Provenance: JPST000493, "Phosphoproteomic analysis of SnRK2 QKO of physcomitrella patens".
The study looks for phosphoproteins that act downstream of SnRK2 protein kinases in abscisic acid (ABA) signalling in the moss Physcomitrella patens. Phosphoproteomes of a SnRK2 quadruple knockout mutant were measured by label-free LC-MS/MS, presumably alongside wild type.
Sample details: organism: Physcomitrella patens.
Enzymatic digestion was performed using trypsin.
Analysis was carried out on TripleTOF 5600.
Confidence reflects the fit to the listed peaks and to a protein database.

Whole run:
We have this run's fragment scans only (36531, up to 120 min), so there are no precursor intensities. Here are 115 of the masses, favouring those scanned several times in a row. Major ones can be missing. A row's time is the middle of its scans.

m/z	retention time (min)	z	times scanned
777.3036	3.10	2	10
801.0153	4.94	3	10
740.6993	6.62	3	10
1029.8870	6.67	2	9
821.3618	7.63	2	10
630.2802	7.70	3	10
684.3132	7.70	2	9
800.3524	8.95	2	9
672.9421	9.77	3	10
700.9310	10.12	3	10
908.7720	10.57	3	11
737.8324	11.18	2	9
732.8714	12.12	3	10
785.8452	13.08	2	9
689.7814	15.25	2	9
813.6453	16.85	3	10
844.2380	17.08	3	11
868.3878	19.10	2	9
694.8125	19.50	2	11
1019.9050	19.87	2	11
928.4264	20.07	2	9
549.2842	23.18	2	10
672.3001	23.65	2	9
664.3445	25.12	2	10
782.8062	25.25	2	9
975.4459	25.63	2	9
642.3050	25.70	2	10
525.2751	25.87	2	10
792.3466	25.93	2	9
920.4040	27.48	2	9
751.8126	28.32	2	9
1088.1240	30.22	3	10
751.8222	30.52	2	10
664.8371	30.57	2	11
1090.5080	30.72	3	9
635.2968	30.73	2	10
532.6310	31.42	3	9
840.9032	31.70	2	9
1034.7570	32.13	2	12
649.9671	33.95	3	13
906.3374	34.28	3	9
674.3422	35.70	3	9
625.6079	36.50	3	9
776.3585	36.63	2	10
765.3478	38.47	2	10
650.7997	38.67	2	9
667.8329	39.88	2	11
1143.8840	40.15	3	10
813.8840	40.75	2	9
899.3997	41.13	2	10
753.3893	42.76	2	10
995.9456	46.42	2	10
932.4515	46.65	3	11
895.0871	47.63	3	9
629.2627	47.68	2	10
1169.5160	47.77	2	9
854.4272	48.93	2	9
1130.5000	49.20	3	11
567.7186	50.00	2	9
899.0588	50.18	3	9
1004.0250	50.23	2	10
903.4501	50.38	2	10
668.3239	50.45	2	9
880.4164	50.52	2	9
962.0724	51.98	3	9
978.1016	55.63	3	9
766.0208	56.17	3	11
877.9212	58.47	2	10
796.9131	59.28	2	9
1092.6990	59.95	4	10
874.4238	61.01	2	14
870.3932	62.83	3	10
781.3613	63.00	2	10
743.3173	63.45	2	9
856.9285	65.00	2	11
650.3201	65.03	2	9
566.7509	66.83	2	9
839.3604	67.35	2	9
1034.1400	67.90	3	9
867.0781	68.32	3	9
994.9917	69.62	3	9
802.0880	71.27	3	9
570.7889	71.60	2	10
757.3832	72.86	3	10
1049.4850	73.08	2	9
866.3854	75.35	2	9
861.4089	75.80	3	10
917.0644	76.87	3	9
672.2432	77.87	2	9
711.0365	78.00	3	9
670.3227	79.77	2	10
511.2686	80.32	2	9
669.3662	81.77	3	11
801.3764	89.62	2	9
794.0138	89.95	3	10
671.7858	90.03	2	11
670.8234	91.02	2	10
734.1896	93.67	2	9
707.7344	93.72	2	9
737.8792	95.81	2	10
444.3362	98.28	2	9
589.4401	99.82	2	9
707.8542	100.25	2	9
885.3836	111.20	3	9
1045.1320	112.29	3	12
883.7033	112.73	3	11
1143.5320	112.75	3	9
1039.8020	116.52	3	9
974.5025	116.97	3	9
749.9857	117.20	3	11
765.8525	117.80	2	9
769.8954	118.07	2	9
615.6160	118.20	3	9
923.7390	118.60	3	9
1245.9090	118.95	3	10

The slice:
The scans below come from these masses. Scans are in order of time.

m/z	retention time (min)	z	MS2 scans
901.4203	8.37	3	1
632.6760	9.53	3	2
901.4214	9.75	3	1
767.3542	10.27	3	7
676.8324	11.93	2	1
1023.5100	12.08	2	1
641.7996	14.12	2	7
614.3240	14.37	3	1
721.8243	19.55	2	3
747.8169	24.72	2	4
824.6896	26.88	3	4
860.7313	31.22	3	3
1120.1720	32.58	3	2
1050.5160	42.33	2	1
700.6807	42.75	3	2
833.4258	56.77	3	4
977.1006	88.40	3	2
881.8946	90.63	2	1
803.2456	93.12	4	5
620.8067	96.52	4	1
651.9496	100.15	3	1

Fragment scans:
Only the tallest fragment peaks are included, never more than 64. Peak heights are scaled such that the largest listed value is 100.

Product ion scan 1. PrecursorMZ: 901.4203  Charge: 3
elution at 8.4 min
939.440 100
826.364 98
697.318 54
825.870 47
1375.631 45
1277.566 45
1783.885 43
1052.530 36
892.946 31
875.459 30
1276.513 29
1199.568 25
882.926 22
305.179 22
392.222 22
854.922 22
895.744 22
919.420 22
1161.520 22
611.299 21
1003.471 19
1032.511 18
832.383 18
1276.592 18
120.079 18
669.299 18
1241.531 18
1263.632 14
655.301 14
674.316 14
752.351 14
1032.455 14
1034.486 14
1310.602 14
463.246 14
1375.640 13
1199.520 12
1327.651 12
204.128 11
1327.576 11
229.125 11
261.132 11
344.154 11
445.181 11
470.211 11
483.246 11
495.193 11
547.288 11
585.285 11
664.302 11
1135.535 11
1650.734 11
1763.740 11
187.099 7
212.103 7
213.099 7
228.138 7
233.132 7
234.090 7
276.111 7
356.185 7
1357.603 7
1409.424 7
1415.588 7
Peptide call: HQQAFGYSIEDVQM[Oxidation]IIESM[Oxidation]ASTGK, probability 99%
Labelled peaks: 305.179 = y_3, 463.246 = y_5, 697.318 = y_7, 826.364 = y_8, 939.440 = y_9, 1052.530 = y_10, 1199.568 = y_11, 664.302 = y_12++, 669.299 = b_6, 832.383 = b_7, 919.420 = b_8, 1161.520 = b_10, 1375.631 = b_12, 752.351 = b_13++, 1650.734 = b_14, 825.870 = b_14++, 1003.471 = b_17++, 1199.520 = b_21++, 1263.632 = y_12-CH4SO, 1310.602 = y_12-NH3, 655.301 = y_12-H2O++, 1357.603 = b_12-H2O, 1241.531 = b_22-NH3++, 895.744 = prec-NH3+++, 120.079 = Imm-F

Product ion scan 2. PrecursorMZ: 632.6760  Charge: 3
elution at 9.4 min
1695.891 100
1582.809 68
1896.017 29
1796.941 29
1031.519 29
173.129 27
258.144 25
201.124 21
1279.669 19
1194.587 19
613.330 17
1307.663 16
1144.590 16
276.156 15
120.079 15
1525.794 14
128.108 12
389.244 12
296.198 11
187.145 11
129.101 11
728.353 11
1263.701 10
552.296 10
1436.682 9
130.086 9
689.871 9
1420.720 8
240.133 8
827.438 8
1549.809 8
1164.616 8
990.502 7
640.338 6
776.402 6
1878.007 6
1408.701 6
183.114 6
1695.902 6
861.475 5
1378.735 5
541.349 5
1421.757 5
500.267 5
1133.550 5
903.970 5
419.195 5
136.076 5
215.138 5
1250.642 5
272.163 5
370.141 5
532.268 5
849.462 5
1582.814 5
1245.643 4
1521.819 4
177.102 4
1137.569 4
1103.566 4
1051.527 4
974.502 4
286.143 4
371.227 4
Peptide call: VTLGFVDLLRDDYIEK, probability 99%
Labelled peaks: 276.156 = y_2, 389.244 = y_3, 552.296 = y_4, 1051.527 = y_8, 1164.616 = y_9, 1279.669 = y_10, 640.338 = y_10++, 1378.735 = y_11, 689.871 = y_11++, 1525.794 = y_12, 1582.809 = y_13, 1695.891 = y_14, 1796.941 = y_15, 201.124 = b_2, 371.227 = b_4, 129.101 = y_1-H2O, 130.086 = y_1-NH3, 258.144 = y_2-H2O, 183.114 = b_2-H2O, 296.198 = b_3-H2O, 173.129 = a_2, 1896.017 = prec, 187.145 = int(TL-CO), 215.138 = int(TL), 272.163 = int(TLG), 419.195 = int(GFVD), 120.079 = Imm-F, 136.076 = Imm-Y

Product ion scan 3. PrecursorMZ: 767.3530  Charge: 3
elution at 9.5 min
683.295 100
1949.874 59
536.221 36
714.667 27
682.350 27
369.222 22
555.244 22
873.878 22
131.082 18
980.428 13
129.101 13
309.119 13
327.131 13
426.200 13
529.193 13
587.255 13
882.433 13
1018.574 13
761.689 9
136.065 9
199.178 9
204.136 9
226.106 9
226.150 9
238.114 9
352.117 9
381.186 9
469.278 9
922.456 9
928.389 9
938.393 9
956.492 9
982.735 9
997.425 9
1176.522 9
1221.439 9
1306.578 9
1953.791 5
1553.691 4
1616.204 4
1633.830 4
Peptide call: not identified

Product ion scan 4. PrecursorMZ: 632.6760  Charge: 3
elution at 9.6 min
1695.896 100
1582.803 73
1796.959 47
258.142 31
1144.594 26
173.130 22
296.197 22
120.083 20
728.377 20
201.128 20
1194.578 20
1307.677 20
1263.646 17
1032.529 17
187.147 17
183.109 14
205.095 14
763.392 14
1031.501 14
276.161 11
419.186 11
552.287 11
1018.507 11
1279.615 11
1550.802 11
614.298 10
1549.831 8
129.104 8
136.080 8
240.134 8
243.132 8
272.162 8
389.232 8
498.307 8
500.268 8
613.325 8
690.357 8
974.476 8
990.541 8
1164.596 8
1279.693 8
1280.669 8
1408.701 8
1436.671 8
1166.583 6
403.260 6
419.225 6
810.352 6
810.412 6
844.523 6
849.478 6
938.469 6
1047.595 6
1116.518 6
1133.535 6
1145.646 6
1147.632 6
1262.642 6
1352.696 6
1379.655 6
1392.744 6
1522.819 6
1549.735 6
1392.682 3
Same precursor as scan 2 and at about the same time. The peaks in common include scan 2's y_2, y_13, y_14 and y_15.
Peptide call: VTLGFVDLLRDDYIEK, probability 85%; alternatively another sequence or form, probability 15%
Labelled peaks: 276.161 = y_2, 389.232 = y_3, 938.469 = y_7, 763.392 = y_12++, 1582.803 = y_13, 1695.896 = y_14, 1796.959 = y_15, 258.142 = y_2-H2O, 1262.642 = y_10-NH3, 183.109 = b_2-H2O, 296.197 = b_3-H2O, 173.130 = a_2, 243.132 = int(IE), 272.162 = int(TLG), 498.307 = int(DLLR), 120.083 = Imm-F

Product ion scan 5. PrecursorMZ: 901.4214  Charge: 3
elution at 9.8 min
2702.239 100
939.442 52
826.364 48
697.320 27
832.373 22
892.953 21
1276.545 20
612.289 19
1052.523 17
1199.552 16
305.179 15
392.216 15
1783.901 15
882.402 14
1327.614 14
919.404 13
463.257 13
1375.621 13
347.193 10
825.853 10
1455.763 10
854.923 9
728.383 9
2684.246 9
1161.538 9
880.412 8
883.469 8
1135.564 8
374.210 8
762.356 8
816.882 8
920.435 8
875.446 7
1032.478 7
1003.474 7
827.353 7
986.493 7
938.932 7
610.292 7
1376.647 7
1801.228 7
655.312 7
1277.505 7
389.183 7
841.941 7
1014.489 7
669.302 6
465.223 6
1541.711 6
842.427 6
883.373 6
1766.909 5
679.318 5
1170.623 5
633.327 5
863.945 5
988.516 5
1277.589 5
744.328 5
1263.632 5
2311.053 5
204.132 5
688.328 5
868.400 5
The same precursor as scan 1. The peaks in common include scan 1's b_17++, y_3, y_5, y_7, y_8, y_9, y_10 and y_11.
Peptide call: HQQAFGYSIEDVQM[Oxidation]IIESM[Oxidation]ASTGK, probability 99%
Labelled peaks: 204.132 = y_2, 305.179 = y_3, 392.216 = y_4, 463.257 = y_5, 610.292 = y_6, 697.320 = y_7, 826.364 = y_8, 939.442 = y_9, 1052.523 = y_10, 1199.552 = y_11, 1327.614 = y_12, 1541.711 = y_14, 465.223 = b_4, 612.289 = b_5, 669.302 = b_6, 832.373 = b_7, 919.404 = b_8, 1032.478 = b_9, 1161.538 = b_10, 1276.545 = b_11, 1375.621 = b_12, 688.328 = b_12++, 825.853 = b_14++, 882.402 = b_15++, 938.932 = b_16++, 1003.474 = b_17++, 2311.053 = b_20, 374.210 = y_4-H2O, 679.318 = y_7-H2O, 875.446 = y_9-CH4SO, 1135.564 = y_11-CH4SO, 655.312 = y_12-H2O++, 762.356 = y_14-H2O++, 1014.489 = b_9-H2O, 2702.239 = prec, 389.183 = int(QM[Oxidation]I)

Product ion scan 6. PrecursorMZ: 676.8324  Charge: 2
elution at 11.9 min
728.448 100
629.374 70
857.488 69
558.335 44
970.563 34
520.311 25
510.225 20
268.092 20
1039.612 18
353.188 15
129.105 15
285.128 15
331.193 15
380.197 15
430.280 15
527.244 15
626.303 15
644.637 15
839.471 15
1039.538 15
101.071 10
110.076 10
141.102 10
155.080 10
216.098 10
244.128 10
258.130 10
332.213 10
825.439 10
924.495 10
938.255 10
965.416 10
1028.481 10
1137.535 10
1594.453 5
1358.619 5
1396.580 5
Peptide call: TNS[Phospho]LEVAQVGVR, probability 90%; alternatively T[Phospho]NSLEVAQVGVR, probability 10%
Too few site-determining ions to place the modification firmly.
Labelled peaks, assuming the first: 430.280 = y_4, 558.335 = y_5, 629.374 = y_6, 728.448 = y_7, 857.488 = y_8, 970.563 = y_9, 626.303 = y_11++, 216.098 = b_2, 839.471 = y_8-H2O, 527.244 = b_5-H3PO4, 924.495 = b_9-H3PO4, 101.071 = Imm-Q

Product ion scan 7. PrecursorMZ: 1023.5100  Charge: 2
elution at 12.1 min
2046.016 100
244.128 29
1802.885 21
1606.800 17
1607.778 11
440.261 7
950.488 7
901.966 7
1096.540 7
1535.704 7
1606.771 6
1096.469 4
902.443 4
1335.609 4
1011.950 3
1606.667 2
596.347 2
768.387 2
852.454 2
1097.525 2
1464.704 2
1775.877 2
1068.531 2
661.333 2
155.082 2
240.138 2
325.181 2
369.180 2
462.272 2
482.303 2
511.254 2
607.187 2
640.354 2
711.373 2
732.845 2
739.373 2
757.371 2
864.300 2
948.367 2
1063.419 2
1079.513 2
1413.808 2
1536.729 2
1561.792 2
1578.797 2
Peptide call: IERPVGDEAEPAAEAAPVPGA, probability 90%
Labelled peaks: 244.128 = y_3, 711.373 = y_8, 950.488 = y_11, 902.443 = y_19++, 1096.540 = b_10, 1464.704 = b_14, 732.845 = b_14++, 1535.704 = b_15, 1606.771 = b_16, 1802.885 = b_18, 901.966 = b_18++, 1079.513 = b_10-NH3, 1068.531 = a_10, 2046.016 = prec

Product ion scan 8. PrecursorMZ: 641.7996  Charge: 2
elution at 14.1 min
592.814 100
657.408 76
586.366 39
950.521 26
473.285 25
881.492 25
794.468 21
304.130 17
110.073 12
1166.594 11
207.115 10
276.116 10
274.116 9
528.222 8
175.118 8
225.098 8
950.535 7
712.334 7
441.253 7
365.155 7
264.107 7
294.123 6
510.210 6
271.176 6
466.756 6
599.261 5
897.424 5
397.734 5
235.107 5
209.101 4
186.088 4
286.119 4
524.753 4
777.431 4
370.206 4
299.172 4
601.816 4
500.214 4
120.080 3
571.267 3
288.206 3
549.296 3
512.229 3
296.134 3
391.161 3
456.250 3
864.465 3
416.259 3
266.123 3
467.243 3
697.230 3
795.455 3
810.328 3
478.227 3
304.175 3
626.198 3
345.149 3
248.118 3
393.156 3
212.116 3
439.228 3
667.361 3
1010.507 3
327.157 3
Peptide call: SFS[Phospho]SHALGQLR, probability 99%
Labelled peaks: 175.118 = y_1, 288.206 = y_2, 416.259 = y_3, 473.285 = y_4, 586.366 = y_5, 657.408 = y_6, 794.468 = y_7, 397.734 = y_7++, 881.492 = y_8, 441.253 = y_8++, 524.753 = y_9++, 235.107 = b_2, 626.198 = b_5, 697.230 = b_6, 810.328 = b_7, 271.176 = y_2-NH3, 456.250 = y_4-NH3, 777.431 = y_7-NH3, 864.465 = y_8-NH3, 950.521 = y_9-H3PO4, 549.296 = y_10-H3PO4++, 304.130 = b_3-H3PO4, 391.161 = b_4-H3PO4, 528.222 = b_5-H3PO4, 599.261 = b_6-H3PO4, 712.334 = b_7-H3PO4, 897.424 = b_9-H3PO4, 1010.507 = b_10-H3PO4, 207.115 = a_2, 592.814 = prec-H3PO4++, 186.088 = int(GQ), 225.098 = int(SH), 296.134 = int(SHA), 299.172 = int(LGQ), 370.206 = int(ALGQ), 110.073 = Imm-H, 120.080 = Imm-F

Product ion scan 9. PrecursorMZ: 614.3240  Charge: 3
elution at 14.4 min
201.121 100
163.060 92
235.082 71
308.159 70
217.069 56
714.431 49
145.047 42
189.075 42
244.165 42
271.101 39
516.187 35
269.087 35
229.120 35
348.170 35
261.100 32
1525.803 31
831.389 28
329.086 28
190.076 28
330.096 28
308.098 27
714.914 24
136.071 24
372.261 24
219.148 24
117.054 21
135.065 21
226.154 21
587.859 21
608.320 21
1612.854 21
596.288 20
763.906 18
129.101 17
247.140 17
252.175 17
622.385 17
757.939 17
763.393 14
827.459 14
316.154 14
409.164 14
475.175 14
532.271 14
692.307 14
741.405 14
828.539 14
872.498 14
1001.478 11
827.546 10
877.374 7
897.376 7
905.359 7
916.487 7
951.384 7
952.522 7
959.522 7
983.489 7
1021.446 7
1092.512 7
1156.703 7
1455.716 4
Peptide call: EVSPSPS[Phospho]LHIQTIKPK, probability 75%; alternatively EVSPS[Phospho]PSLHIQTIKPK, probability 10%; alternatively another sequence or form, probability 15%
Too few site-determining ions to place the modification firmly.
Labelled peaks, assuming the first: 244.165 = y_2, 372.261 = y_3, 827.546 = y_7, 1525.803 = y_13, 1612.854 = y_14, 229.120 = b_2, 316.154 = b_3, 877.374 = b_8, 226.154 = y_2-H2O, 622.385 = y_11-H3PO4++, 714.431 = y_13-H3PO4++, 757.939 = y_14-H3PO4++, 201.121 = a_2, 608.320 = prec-H2O+++

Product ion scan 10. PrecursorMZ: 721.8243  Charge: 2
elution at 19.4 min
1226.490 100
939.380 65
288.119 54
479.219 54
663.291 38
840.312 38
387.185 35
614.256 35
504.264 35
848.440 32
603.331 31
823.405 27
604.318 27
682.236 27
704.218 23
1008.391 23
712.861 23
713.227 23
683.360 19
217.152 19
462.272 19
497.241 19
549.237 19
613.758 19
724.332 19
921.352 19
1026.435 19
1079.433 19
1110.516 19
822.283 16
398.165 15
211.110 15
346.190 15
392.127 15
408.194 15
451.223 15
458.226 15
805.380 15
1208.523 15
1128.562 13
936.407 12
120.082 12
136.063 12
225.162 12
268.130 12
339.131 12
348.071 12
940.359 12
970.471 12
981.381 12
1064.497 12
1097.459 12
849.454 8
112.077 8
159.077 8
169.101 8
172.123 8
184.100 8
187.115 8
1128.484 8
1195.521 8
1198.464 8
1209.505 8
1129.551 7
Peptide call: ASS[Phospho]PTASSAVSAEVV, probability 75%; alternatively ASSPT[Phospho]ASSAVSAEVV, probability 15%
Too few site-determining ions to place the modification firmly.
Labelled peaks, assuming the first: 217.152 = y_2, 504.264 = y_5, 603.331 = y_6, 848.440 = y_9, 159.077 = b_2, 682.236 = b_7, 840.312 = b_9, 939.380 = b_10, 1097.459 = b_12, 1226.490 = b_13, 497.241 = b_6-H3PO4, 1008.391 = b_11-H2O, 1079.433 = b_12-H2O, 288.119 = int(SAE), 387.185 = int(VSAE)

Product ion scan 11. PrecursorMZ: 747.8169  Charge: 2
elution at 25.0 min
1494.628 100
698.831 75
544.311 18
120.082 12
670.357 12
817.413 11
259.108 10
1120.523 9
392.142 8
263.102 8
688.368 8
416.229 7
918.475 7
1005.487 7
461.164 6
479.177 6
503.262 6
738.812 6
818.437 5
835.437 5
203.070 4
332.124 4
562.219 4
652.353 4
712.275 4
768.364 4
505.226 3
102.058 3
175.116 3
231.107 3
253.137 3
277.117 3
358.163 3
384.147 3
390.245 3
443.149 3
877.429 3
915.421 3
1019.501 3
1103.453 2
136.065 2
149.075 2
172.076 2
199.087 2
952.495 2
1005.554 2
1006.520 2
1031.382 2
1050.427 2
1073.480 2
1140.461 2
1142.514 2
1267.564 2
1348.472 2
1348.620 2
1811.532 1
Peptide call: [Acetyl]-SFDST[Phospho]FGSPGSRK, probability 75%; alternatively [Acetyl]-SFDS[Phospho]TFGSPGSRK, probability 20%
Too few site-determining ions to place the modification firmly.
Labelled peaks, assuming the first: 390.245 = y_3, 544.311 = y_5, 688.368 = y_7, 835.437 = y_8, 277.117 = b_2, 392.142 = b_3, 479.177 = b_4, 670.357 = y_7-H2O, 918.475 = y_9-H3PO4, 503.262 = y_10-H3PO4++, 1120.523 = y_11-H3PO4, 259.108 = b_2-H2O, 461.164 = b_4-H2O, 562.219 = b_5-H3PO4, 698.831 = prec-H3PO4++, 738.812 = prec-H2O++, 263.102 = int(FD), 120.082 = Imm-F

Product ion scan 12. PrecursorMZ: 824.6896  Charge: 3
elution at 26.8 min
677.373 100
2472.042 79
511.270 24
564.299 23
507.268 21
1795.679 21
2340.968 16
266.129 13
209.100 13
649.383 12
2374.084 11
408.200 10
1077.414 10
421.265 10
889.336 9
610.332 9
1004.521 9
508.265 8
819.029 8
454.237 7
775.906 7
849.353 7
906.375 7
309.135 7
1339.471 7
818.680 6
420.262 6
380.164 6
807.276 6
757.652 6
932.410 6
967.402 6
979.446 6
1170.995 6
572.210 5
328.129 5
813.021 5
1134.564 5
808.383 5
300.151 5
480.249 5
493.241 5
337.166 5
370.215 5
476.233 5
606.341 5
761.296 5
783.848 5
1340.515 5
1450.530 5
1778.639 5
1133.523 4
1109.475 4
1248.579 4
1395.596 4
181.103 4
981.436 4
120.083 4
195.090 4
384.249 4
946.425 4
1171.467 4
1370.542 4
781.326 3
Peptide call: AHGAAVGLPTEEDM[Oxidation]GNS[Phospho]EVGHNAL, probability 99%
Labelled peaks: 454.237 = y_4, 511.270 = y_5, 610.332 = y_6, 906.375 = y_8, 1795.679 = y_16, 209.100 = b_2, 266.129 = b_3, 337.166 = b_4, 408.200 = b_5, 507.268 = b_6, 564.299 = b_7, 677.373 = b_8, 1004.521 = b_11, 1248.579 = b_13, 1395.596 = b_14, 783.848 = b_16++, 2340.968 = b_23, 1170.995 = b_23++, 300.151 = y_3-NH3, 808.383 = y_8-H3PO4, 889.336 = y_8-NH3, 979.446 = y_10-H3PO4, 1370.542 = y_13-H3PO4, 1450.530 = y_13-H2O, 1778.639 = y_16-NH3, 849.353 = y_16-H3PO4++, 932.410 = b_19-H3PO4++, 649.383 = a_8, 818.680 = prec-H2O+++, 819.029 = prec-NH3+++, 2472.042 = prec, 195.090 = int(HG)

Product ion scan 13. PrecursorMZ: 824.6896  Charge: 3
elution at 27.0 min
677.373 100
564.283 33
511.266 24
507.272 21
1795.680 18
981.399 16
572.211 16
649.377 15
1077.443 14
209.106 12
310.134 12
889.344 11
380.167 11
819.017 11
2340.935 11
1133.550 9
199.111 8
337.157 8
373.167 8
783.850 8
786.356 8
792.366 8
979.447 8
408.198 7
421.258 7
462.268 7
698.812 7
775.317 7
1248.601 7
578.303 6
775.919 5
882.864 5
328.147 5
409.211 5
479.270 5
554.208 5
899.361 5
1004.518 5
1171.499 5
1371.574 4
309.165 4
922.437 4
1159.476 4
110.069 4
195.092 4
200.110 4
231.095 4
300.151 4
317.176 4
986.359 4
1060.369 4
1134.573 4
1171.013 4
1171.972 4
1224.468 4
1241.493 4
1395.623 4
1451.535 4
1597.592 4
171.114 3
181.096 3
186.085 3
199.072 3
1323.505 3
Same precursor as scan 12 and at about the same time. Shared peaks include that scan's b_8, b_11, b_13, b_14, b_16++, b_23, y_5 and y_16.
Peptide call: AHGAAVGLPTEEDM[Oxidation]GNS[Phospho]EVGHNAL, probability 99%
Labelled peaks: 317.176 = y_3, 511.266 = y_5, 1077.443 = y_10, 1224.468 = y_11, 1597.592 = y_14, 1795.680 = y_16, 209.106 = b_2, 337.157 = b_4, 408.198 = b_5, 507.272 = b_6, 564.283 = b_7, 677.373 = b_8, 1004.518 = b_11, 1133.550 = b_12, 1248.601 = b_13, 1395.623 = b_14, 783.850 = b_16++, 981.399 = b_19++, 2340.935 = b_23, 300.151 = y_3-NH3, 889.344 = y_8-NH3, 922.437 = y_9-H3PO4, 979.447 = y_10-H3PO4, 1451.535 = y_13-NH3, 882.864 = b_18-H3PO4++, 309.165 = a_4, 479.270 = a_6, 649.377 = a_8, 819.017 = prec-NH3+++, 171.114 = int(AV), 186.085 = int(NA), 380.167 = int(GHNA), 110.069 = Imm-H

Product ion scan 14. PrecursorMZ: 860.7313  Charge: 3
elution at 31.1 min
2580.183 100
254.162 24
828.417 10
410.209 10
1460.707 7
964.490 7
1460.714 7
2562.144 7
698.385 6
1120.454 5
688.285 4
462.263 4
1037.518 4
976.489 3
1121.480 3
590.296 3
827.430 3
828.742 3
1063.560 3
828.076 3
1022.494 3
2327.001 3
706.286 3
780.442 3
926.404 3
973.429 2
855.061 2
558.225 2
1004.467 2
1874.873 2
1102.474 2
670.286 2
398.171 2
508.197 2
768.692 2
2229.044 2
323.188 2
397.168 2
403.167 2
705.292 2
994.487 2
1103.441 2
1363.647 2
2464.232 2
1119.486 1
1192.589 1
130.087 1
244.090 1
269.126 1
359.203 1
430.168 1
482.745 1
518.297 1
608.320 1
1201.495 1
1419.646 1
Peptide call: RPSS[Phospho]PTPTSEPGNEVHEYQFLK, probability 65%; alternatively RPS[Phospho]SPTPTSEPGNEVHEYQFLK, probability 20%
Too few site-determining ions to place the modification firmly.
Labelled peaks, assuming the first: 698.385 = y_5, 827.430 = y_6, 964.490 = y_7, 482.745 = y_7++, 1063.560 = y_8, 1192.589 = y_9, 1363.647 = y_11, 1460.714 = y_12, 1874.873 = y_16, 2327.001 = y_20, 254.162 = b_2, 508.197 = b_4, 706.286 = b_6, 1120.454 = b_10, 130.087 = y_1-NH3, 518.297 = y_4-NH3, 2229.044 = y_20-H3PO4, 323.188 = b_3-H2O, 410.209 = b_4-H3PO4, 608.320 = b_6-H3PO4, 688.285 = b_6-H2O, 973.429 = b_9-H2O, 1022.494 = b_10-H3PO4, 1102.474 = b_10-H2O, 1103.441 = b_10-NH3, 1419.646 = b_14-H3PO4, 828.076 = prec-H3PO4+++, 855.061 = prec-NH3+++, 430.168 = int(HEY), 558.225 = int(HEYQ)

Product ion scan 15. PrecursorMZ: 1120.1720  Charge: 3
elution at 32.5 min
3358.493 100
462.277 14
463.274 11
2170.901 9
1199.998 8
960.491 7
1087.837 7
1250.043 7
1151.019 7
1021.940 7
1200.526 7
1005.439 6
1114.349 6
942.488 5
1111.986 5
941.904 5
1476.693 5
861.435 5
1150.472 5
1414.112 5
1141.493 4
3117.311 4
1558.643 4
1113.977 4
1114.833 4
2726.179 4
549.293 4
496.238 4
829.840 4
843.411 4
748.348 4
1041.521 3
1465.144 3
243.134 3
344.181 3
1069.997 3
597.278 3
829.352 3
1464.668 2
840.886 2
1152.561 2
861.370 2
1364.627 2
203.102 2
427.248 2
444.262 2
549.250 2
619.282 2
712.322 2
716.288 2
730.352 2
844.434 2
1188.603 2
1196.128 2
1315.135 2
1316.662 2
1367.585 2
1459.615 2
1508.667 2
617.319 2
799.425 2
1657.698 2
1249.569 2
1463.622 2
Peptide call: LETSTTDLVVEGAC[Carbamidomethyl]PKPQPANM[Oxidation]ASESPNY[Phospho]R, probability 55%; alternatively LETSTTDLVVEGAC[Carbamidomethyl]PKPQPANM[Oxidation]ASES[Phospho]PNYR, probability 30%; alternatively another sequence or form, probability 15%
Too few site-determining ions to place the modification firmly.
Labelled peaks, assuming the first: 716.288 = y_5, 1657.698 = y_14, 829.352 = y_14++, 941.904 = y_16++, 1021.940 = y_17++, 2170.901 = y_19, 1150.472 = y_20++, 1199.998 = y_21++, 1249.569 = y_22++, 2726.179 = y_24, 1414.112 = y_25++, 1464.668 = y_26++, 243.134 = b_2, 344.181 = b_3, 748.348 = b_7, 861.435 = b_8, 960.491 = b_9, 1188.603 = b_11, 1316.662 = b_13, 1476.693 = b_14, 1141.493 = y_20-H2O++, 843.411 = b_8-H2O, 942.488 = b_9-H2O, 3358.493 = prec

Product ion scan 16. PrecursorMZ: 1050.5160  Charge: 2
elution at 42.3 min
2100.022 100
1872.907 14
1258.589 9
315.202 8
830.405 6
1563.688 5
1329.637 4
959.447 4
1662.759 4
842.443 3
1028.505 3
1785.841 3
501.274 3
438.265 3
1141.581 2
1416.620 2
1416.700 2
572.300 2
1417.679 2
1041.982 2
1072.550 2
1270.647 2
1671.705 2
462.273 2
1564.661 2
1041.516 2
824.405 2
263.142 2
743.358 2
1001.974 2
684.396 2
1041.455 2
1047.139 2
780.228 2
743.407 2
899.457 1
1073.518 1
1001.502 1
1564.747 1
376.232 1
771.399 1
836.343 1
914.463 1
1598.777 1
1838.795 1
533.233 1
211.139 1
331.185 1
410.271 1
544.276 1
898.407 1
Peptide call: INPIVM[Oxidation]SAGELESGNAGEPAK, probability 99%
Labelled peaks: 315.202 = y_3, 501.274 = y_5, 572.300 = y_6, 743.358 = y_8, 830.405 = y_9, 959.447 = y_10, 1258.589 = y_13, 1329.637 = y_14, 1563.688 = y_16, 1662.759 = y_17, 1872.907 = y_19, 438.265 = b_4, 771.399 = b_7, 842.443 = b_8, 899.457 = b_9, 1028.505 = b_10, 1141.581 = b_11, 1270.647 = b_12, 1785.841 = b_18, 743.407 = a_7, 1041.516 = prec-H2O++, 2100.022 = prec, 544.276 = int(PIVM[Oxidation]S)

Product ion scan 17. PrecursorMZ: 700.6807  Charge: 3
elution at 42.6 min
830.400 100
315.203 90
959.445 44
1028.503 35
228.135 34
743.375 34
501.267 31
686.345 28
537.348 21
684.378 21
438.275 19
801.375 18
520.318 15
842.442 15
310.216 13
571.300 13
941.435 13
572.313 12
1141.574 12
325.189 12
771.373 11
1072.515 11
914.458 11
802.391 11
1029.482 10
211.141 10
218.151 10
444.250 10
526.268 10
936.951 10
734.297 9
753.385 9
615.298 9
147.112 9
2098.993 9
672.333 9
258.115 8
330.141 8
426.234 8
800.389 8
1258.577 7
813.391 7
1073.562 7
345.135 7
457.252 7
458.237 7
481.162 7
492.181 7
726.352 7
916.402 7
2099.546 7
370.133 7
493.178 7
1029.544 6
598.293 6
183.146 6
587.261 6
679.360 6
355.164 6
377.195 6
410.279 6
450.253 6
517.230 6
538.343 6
The same neutral mass as scan 16, at another charge and at about the same time. The peaks in common include scan 16's b_11, y_3, y_5, y_6, y_8, y_9, y_10 and y_13.
Peptide call: INPIVM[Oxidation]SAGELESGNAGEPAK, probability 99%
Labelled peaks: 147.112 = y_1, 218.151 = y_2, 315.203 = y_3, 444.250 = y_4, 501.267 = y_5, 572.313 = y_6, 686.345 = y_7, 743.375 = y_8, 830.400 = y_9, 959.445 = y_10, 1072.515 = y_11, 1258.577 = y_13, 936.951 = y_19++, 228.135 = b_2, 325.189 = b_3, 438.275 = b_4, 537.348 = b_5, 684.378 = b_6, 842.442 = b_8, 1028.503 = b_10, 1141.574 = b_11, 426.234 = y_4-H2O, 726.352 = y_8-NH3, 941.435 = y_10-H2O, 520.318 = b_5-NH3, 753.385 = b_7-H2O, 410.279 = a_4, 330.141 = int(SGNA), 355.164 = int(AGEP), 457.252 = int(PIVM[Oxidation])

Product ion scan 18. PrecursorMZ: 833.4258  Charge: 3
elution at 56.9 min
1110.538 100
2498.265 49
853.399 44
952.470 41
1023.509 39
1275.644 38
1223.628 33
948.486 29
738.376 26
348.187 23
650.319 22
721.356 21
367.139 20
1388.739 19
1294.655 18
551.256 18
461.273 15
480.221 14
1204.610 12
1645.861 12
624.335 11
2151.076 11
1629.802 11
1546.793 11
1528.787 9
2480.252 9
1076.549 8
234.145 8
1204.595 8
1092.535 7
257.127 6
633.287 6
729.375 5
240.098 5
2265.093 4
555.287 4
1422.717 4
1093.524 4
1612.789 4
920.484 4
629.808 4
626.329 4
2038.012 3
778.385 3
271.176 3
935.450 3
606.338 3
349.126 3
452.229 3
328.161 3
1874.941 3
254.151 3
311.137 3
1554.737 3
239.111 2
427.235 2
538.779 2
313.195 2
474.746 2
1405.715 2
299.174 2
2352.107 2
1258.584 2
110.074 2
Peptide call: DNHIAVAGGIQQAISAVDNYLNSK, probability 99%
Labelled peaks: 234.145 = y_2, 348.187 = y_3, 461.273 = y_4, 624.335 = y_5, 738.376 = y_6, 853.399 = y_7, 952.470 = y_8, 1023.509 = y_9, 1110.538 = y_10, 1223.628 = y_11, 1294.655 = y_12, 1422.717 = y_13, 367.139 = b_3, 480.221 = b_4, 551.256 = b_5, 650.319 = b_6, 721.356 = b_7, 778.385 = b_8, 948.486 = b_10, 474.746 = b_10++, 1076.549 = b_11, 538.779 = b_11++, 1204.610 = b_12, 1275.644 = b_13, 1388.739 = b_14, 1546.793 = b_16, 1645.861 = b_17, 1874.941 = b_19, 2038.012 = b_20, 2151.076 = b_21, 2265.093 = b_22, 935.450 = y_8-NH3, 1092.535 = y_10-H2O, 1093.524 = y_10-NH3, 1405.715 = y_13-NH3, 349.126 = b_3-H2O, 633.287 = b_6-NH3, 629.808 = b_13-NH3++, 729.375 = b_15-H2O++, 1528.787 = b_16-H2O, 2498.265 = prec, 328.161 = int(QQA)

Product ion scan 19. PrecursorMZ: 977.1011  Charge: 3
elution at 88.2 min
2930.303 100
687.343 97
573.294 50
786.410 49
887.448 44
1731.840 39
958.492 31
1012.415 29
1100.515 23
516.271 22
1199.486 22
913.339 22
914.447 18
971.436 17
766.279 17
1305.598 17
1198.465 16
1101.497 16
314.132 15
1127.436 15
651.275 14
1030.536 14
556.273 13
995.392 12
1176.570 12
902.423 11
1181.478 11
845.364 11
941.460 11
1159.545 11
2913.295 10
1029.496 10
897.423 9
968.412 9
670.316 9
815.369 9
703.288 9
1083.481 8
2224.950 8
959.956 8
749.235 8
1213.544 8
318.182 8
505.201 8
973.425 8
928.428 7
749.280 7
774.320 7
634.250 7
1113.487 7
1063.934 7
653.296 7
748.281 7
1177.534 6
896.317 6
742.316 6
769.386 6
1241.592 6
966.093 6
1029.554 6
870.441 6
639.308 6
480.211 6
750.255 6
Peptide call: QIS[Phospho]NNEFVDAPTDLEM[Oxidation]AATVNGPTNGK, probability 99%
Labelled peaks: 318.182 = y_3, 516.271 = y_5, 573.294 = y_6, 687.343 = y_7, 786.410 = y_8, 887.448 = y_9, 958.492 = y_10, 1176.570 = y_12, 1305.598 = y_13, 1731.840 = y_17, 766.279 = b_6, 913.339 = b_7, 1012.415 = b_8, 1127.436 = b_9, 1198.465 = b_10, 556.273 = y_6-NH3, 670.316 = y_7-NH3, 769.386 = y_8-NH3, 870.441 = y_9-NH3, 941.460 = y_10-NH3, 1159.545 = y_12-NH3, 815.369 = b_7-H3PO4, 896.317 = b_7-NH3, 914.447 = b_8-H3PO4, 995.392 = b_8-NH3, 1100.515 = b_10-H3PO4, 2224.950 = b_20-H2O, 971.436 = prec-NH3+++, 314.132 = int(PTD), 505.201 = int(NNEF)

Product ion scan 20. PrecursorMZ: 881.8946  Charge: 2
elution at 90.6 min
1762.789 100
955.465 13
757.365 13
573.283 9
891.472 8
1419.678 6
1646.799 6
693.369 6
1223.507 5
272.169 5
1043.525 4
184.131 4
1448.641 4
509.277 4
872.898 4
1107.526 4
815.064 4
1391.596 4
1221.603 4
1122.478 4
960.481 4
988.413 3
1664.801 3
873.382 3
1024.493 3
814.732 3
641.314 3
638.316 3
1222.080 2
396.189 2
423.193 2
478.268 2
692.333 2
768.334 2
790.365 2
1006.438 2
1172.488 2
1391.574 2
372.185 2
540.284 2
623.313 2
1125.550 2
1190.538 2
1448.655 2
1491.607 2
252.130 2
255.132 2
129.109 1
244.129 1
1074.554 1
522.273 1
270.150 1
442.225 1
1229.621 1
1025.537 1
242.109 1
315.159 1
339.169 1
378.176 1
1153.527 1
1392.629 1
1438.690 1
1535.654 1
Peptide call: AGVSGPATS[Phospho]PTPSPGM[Oxidation]PR, probability 98%
Labelled peaks: 272.169 = y_2, 573.283 = y_5, 757.365 = y_7, 955.465 = y_9, 1122.478 = y_10, 1223.507 = y_11, 1391.596 = y_13, 1448.641 = y_14, 1535.654 = y_15, 768.334 = y_15++, 372.185 = b_5, 540.284 = b_7, 641.314 = b_8, 1006.438 = b_11, 1491.607 = b_16, 693.369 = y_7-CH4SO, 891.472 = y_9-CH4SO, 1024.493 = y_10-H3PO4, 1125.550 = y_11-H3PO4, 522.273 = b_7-H2O, 623.313 = b_8-H2O, 988.413 = b_11-H2O, 1172.488 = b_13-H2O, 872.898 = prec-H2O++, 873.382 = prec-NH3++, 1762.789 = prec, 244.129 = int(GVS)

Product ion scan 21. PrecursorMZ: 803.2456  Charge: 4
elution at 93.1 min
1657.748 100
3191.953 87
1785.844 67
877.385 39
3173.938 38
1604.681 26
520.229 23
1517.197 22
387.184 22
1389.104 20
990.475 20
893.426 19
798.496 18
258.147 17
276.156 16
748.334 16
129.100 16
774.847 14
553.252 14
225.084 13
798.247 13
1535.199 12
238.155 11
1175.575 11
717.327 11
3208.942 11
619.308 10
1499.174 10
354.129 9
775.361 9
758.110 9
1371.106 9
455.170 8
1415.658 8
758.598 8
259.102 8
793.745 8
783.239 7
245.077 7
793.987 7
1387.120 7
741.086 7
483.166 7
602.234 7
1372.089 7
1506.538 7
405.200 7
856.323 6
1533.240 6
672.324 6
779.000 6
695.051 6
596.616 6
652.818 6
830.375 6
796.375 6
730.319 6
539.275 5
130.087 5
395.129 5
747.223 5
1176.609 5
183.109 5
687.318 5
Peptide call: no confident match

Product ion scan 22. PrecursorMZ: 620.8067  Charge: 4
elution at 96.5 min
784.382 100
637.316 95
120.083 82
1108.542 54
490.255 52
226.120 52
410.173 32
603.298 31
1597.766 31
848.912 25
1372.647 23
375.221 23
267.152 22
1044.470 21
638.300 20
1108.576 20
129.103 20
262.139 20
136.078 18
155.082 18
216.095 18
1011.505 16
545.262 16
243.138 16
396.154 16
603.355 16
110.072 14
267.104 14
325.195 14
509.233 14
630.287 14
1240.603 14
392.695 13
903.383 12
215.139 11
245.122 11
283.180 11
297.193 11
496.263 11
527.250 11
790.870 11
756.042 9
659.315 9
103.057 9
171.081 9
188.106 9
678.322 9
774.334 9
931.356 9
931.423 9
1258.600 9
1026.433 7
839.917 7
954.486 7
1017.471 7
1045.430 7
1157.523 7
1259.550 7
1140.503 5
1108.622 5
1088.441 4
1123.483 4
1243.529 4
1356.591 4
Peptide call: NTLEDYKEEHIPGAVFFDLDK, probability 99%
Labelled peaks: 262.139 = y_2, 375.221 = y_3, 490.255 = y_4, 637.316 = y_5, 784.382 = y_6, 392.695 = y_6++, 954.486 = y_8, 1011.505 = y_9, 1108.576 = y_10, 216.095 = b_2, 1259.550 = b_10, 630.287 = b_10++, 1372.647 = b_11, 1597.766 = b_14, 848.912 = b_15++, 129.103 = y_1-H2O, 678.322 = b_11-NH3++, 790.870 = b_14-NH3++, 839.917 = b_15-H2O++, 1044.470 = b_18-H2O++, 188.106 = a_2, 1240.603 = prec++, 155.082 = int(PG), 215.139 = int(TL), 226.120 = int(PGA), 410.173 = int(FFD), 509.233 = int(EEHI), 110.072 = Imm-H, 120.083 = Imm-F, 136.078 = Imm-Y

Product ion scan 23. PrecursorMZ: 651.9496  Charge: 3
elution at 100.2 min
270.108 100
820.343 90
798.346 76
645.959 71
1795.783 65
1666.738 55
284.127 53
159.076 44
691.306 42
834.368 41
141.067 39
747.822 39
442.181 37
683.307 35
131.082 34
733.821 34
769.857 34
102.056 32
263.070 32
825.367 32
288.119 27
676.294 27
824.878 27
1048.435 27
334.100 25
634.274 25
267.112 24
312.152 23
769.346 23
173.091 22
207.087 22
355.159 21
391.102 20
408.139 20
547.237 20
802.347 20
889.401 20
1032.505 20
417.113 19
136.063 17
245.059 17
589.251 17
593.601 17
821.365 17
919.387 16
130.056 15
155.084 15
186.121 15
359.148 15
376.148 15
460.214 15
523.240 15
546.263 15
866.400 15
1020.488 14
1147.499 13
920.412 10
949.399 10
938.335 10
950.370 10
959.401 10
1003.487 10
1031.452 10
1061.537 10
Peptide call: GTEATAM[Oxidation]DIVEHC[Glutathione]KK, probability 35%; alternatively another sequence or form, probability 65%
Labelled peaks: 820.343 = y_4, 747.822 = y_10++, 798.346 = y_11++, 159.076 = b_2, 288.119 = b_3, 141.067 = b_2-H2O, 270.108 = b_3-H2O, 131.082 = a_2, 173.091 = int(AT), 263.070 = int(M[Oxidation]D), 102.056 = Imm-E

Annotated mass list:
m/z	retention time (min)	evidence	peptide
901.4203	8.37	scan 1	HQQAFGYSIEDVQM[Oxidation]IIESM[Oxidation]ASTGK
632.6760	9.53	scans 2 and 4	VTLGFVDLLRDDYIEK
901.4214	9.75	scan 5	HQQAFGYSIEDVQM[Oxidation]IIESM[Oxidation]ASTGK
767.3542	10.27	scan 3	unknown
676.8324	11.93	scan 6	TNS[Phospho]LEVAQVGVR (site uncertain)
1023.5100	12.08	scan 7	IERPVGDEAEPAAEAAPVPGA
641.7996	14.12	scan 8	SFS[Phospho]SHALGQLR
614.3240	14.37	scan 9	EVSPSPS[Phospho]LHIQTIKPK (site uncertain)
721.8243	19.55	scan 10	ASS[Phospho]PTASSAVSAEVV (site uncertain)
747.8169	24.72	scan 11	[Acetyl]-SFDST[Phospho]FGSPGSRK (site uncertain)
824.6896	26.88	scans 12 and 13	AHGAAVGLPTEEDM[Oxidation]GNS[Phospho]EVGHNAL
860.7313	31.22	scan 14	RPSS[Phospho]PTPTSEPGNEVHEYQFLK (site uncertain)
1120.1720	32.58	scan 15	LETSTTDLVVEGAC[Carbamidomethyl]PKPQPANM[Oxidation]ASESPNY[Phospho]R (site uncertain)
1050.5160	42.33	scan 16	INPIVM[Oxidation]SAGELESGNAGEPAK
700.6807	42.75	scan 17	INPIVM[Oxidation]SAGELESGNAGEPAK
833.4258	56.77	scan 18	DNHIAVAGGIQQAISAVDNYLNSK
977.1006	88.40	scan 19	QIS[Phospho]NNEFVDAPTDLEM[Oxidation]AATVNGPTNGK
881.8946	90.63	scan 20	AGVSGPATS[Phospho]PTPSPGM[Oxidation]PR
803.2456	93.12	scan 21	unknown
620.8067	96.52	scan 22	NTLEDYKEEHIPGAVFFDLDK
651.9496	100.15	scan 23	GTEATAM[Oxidation]DIVEHC[Glutathione]KK (only a guess)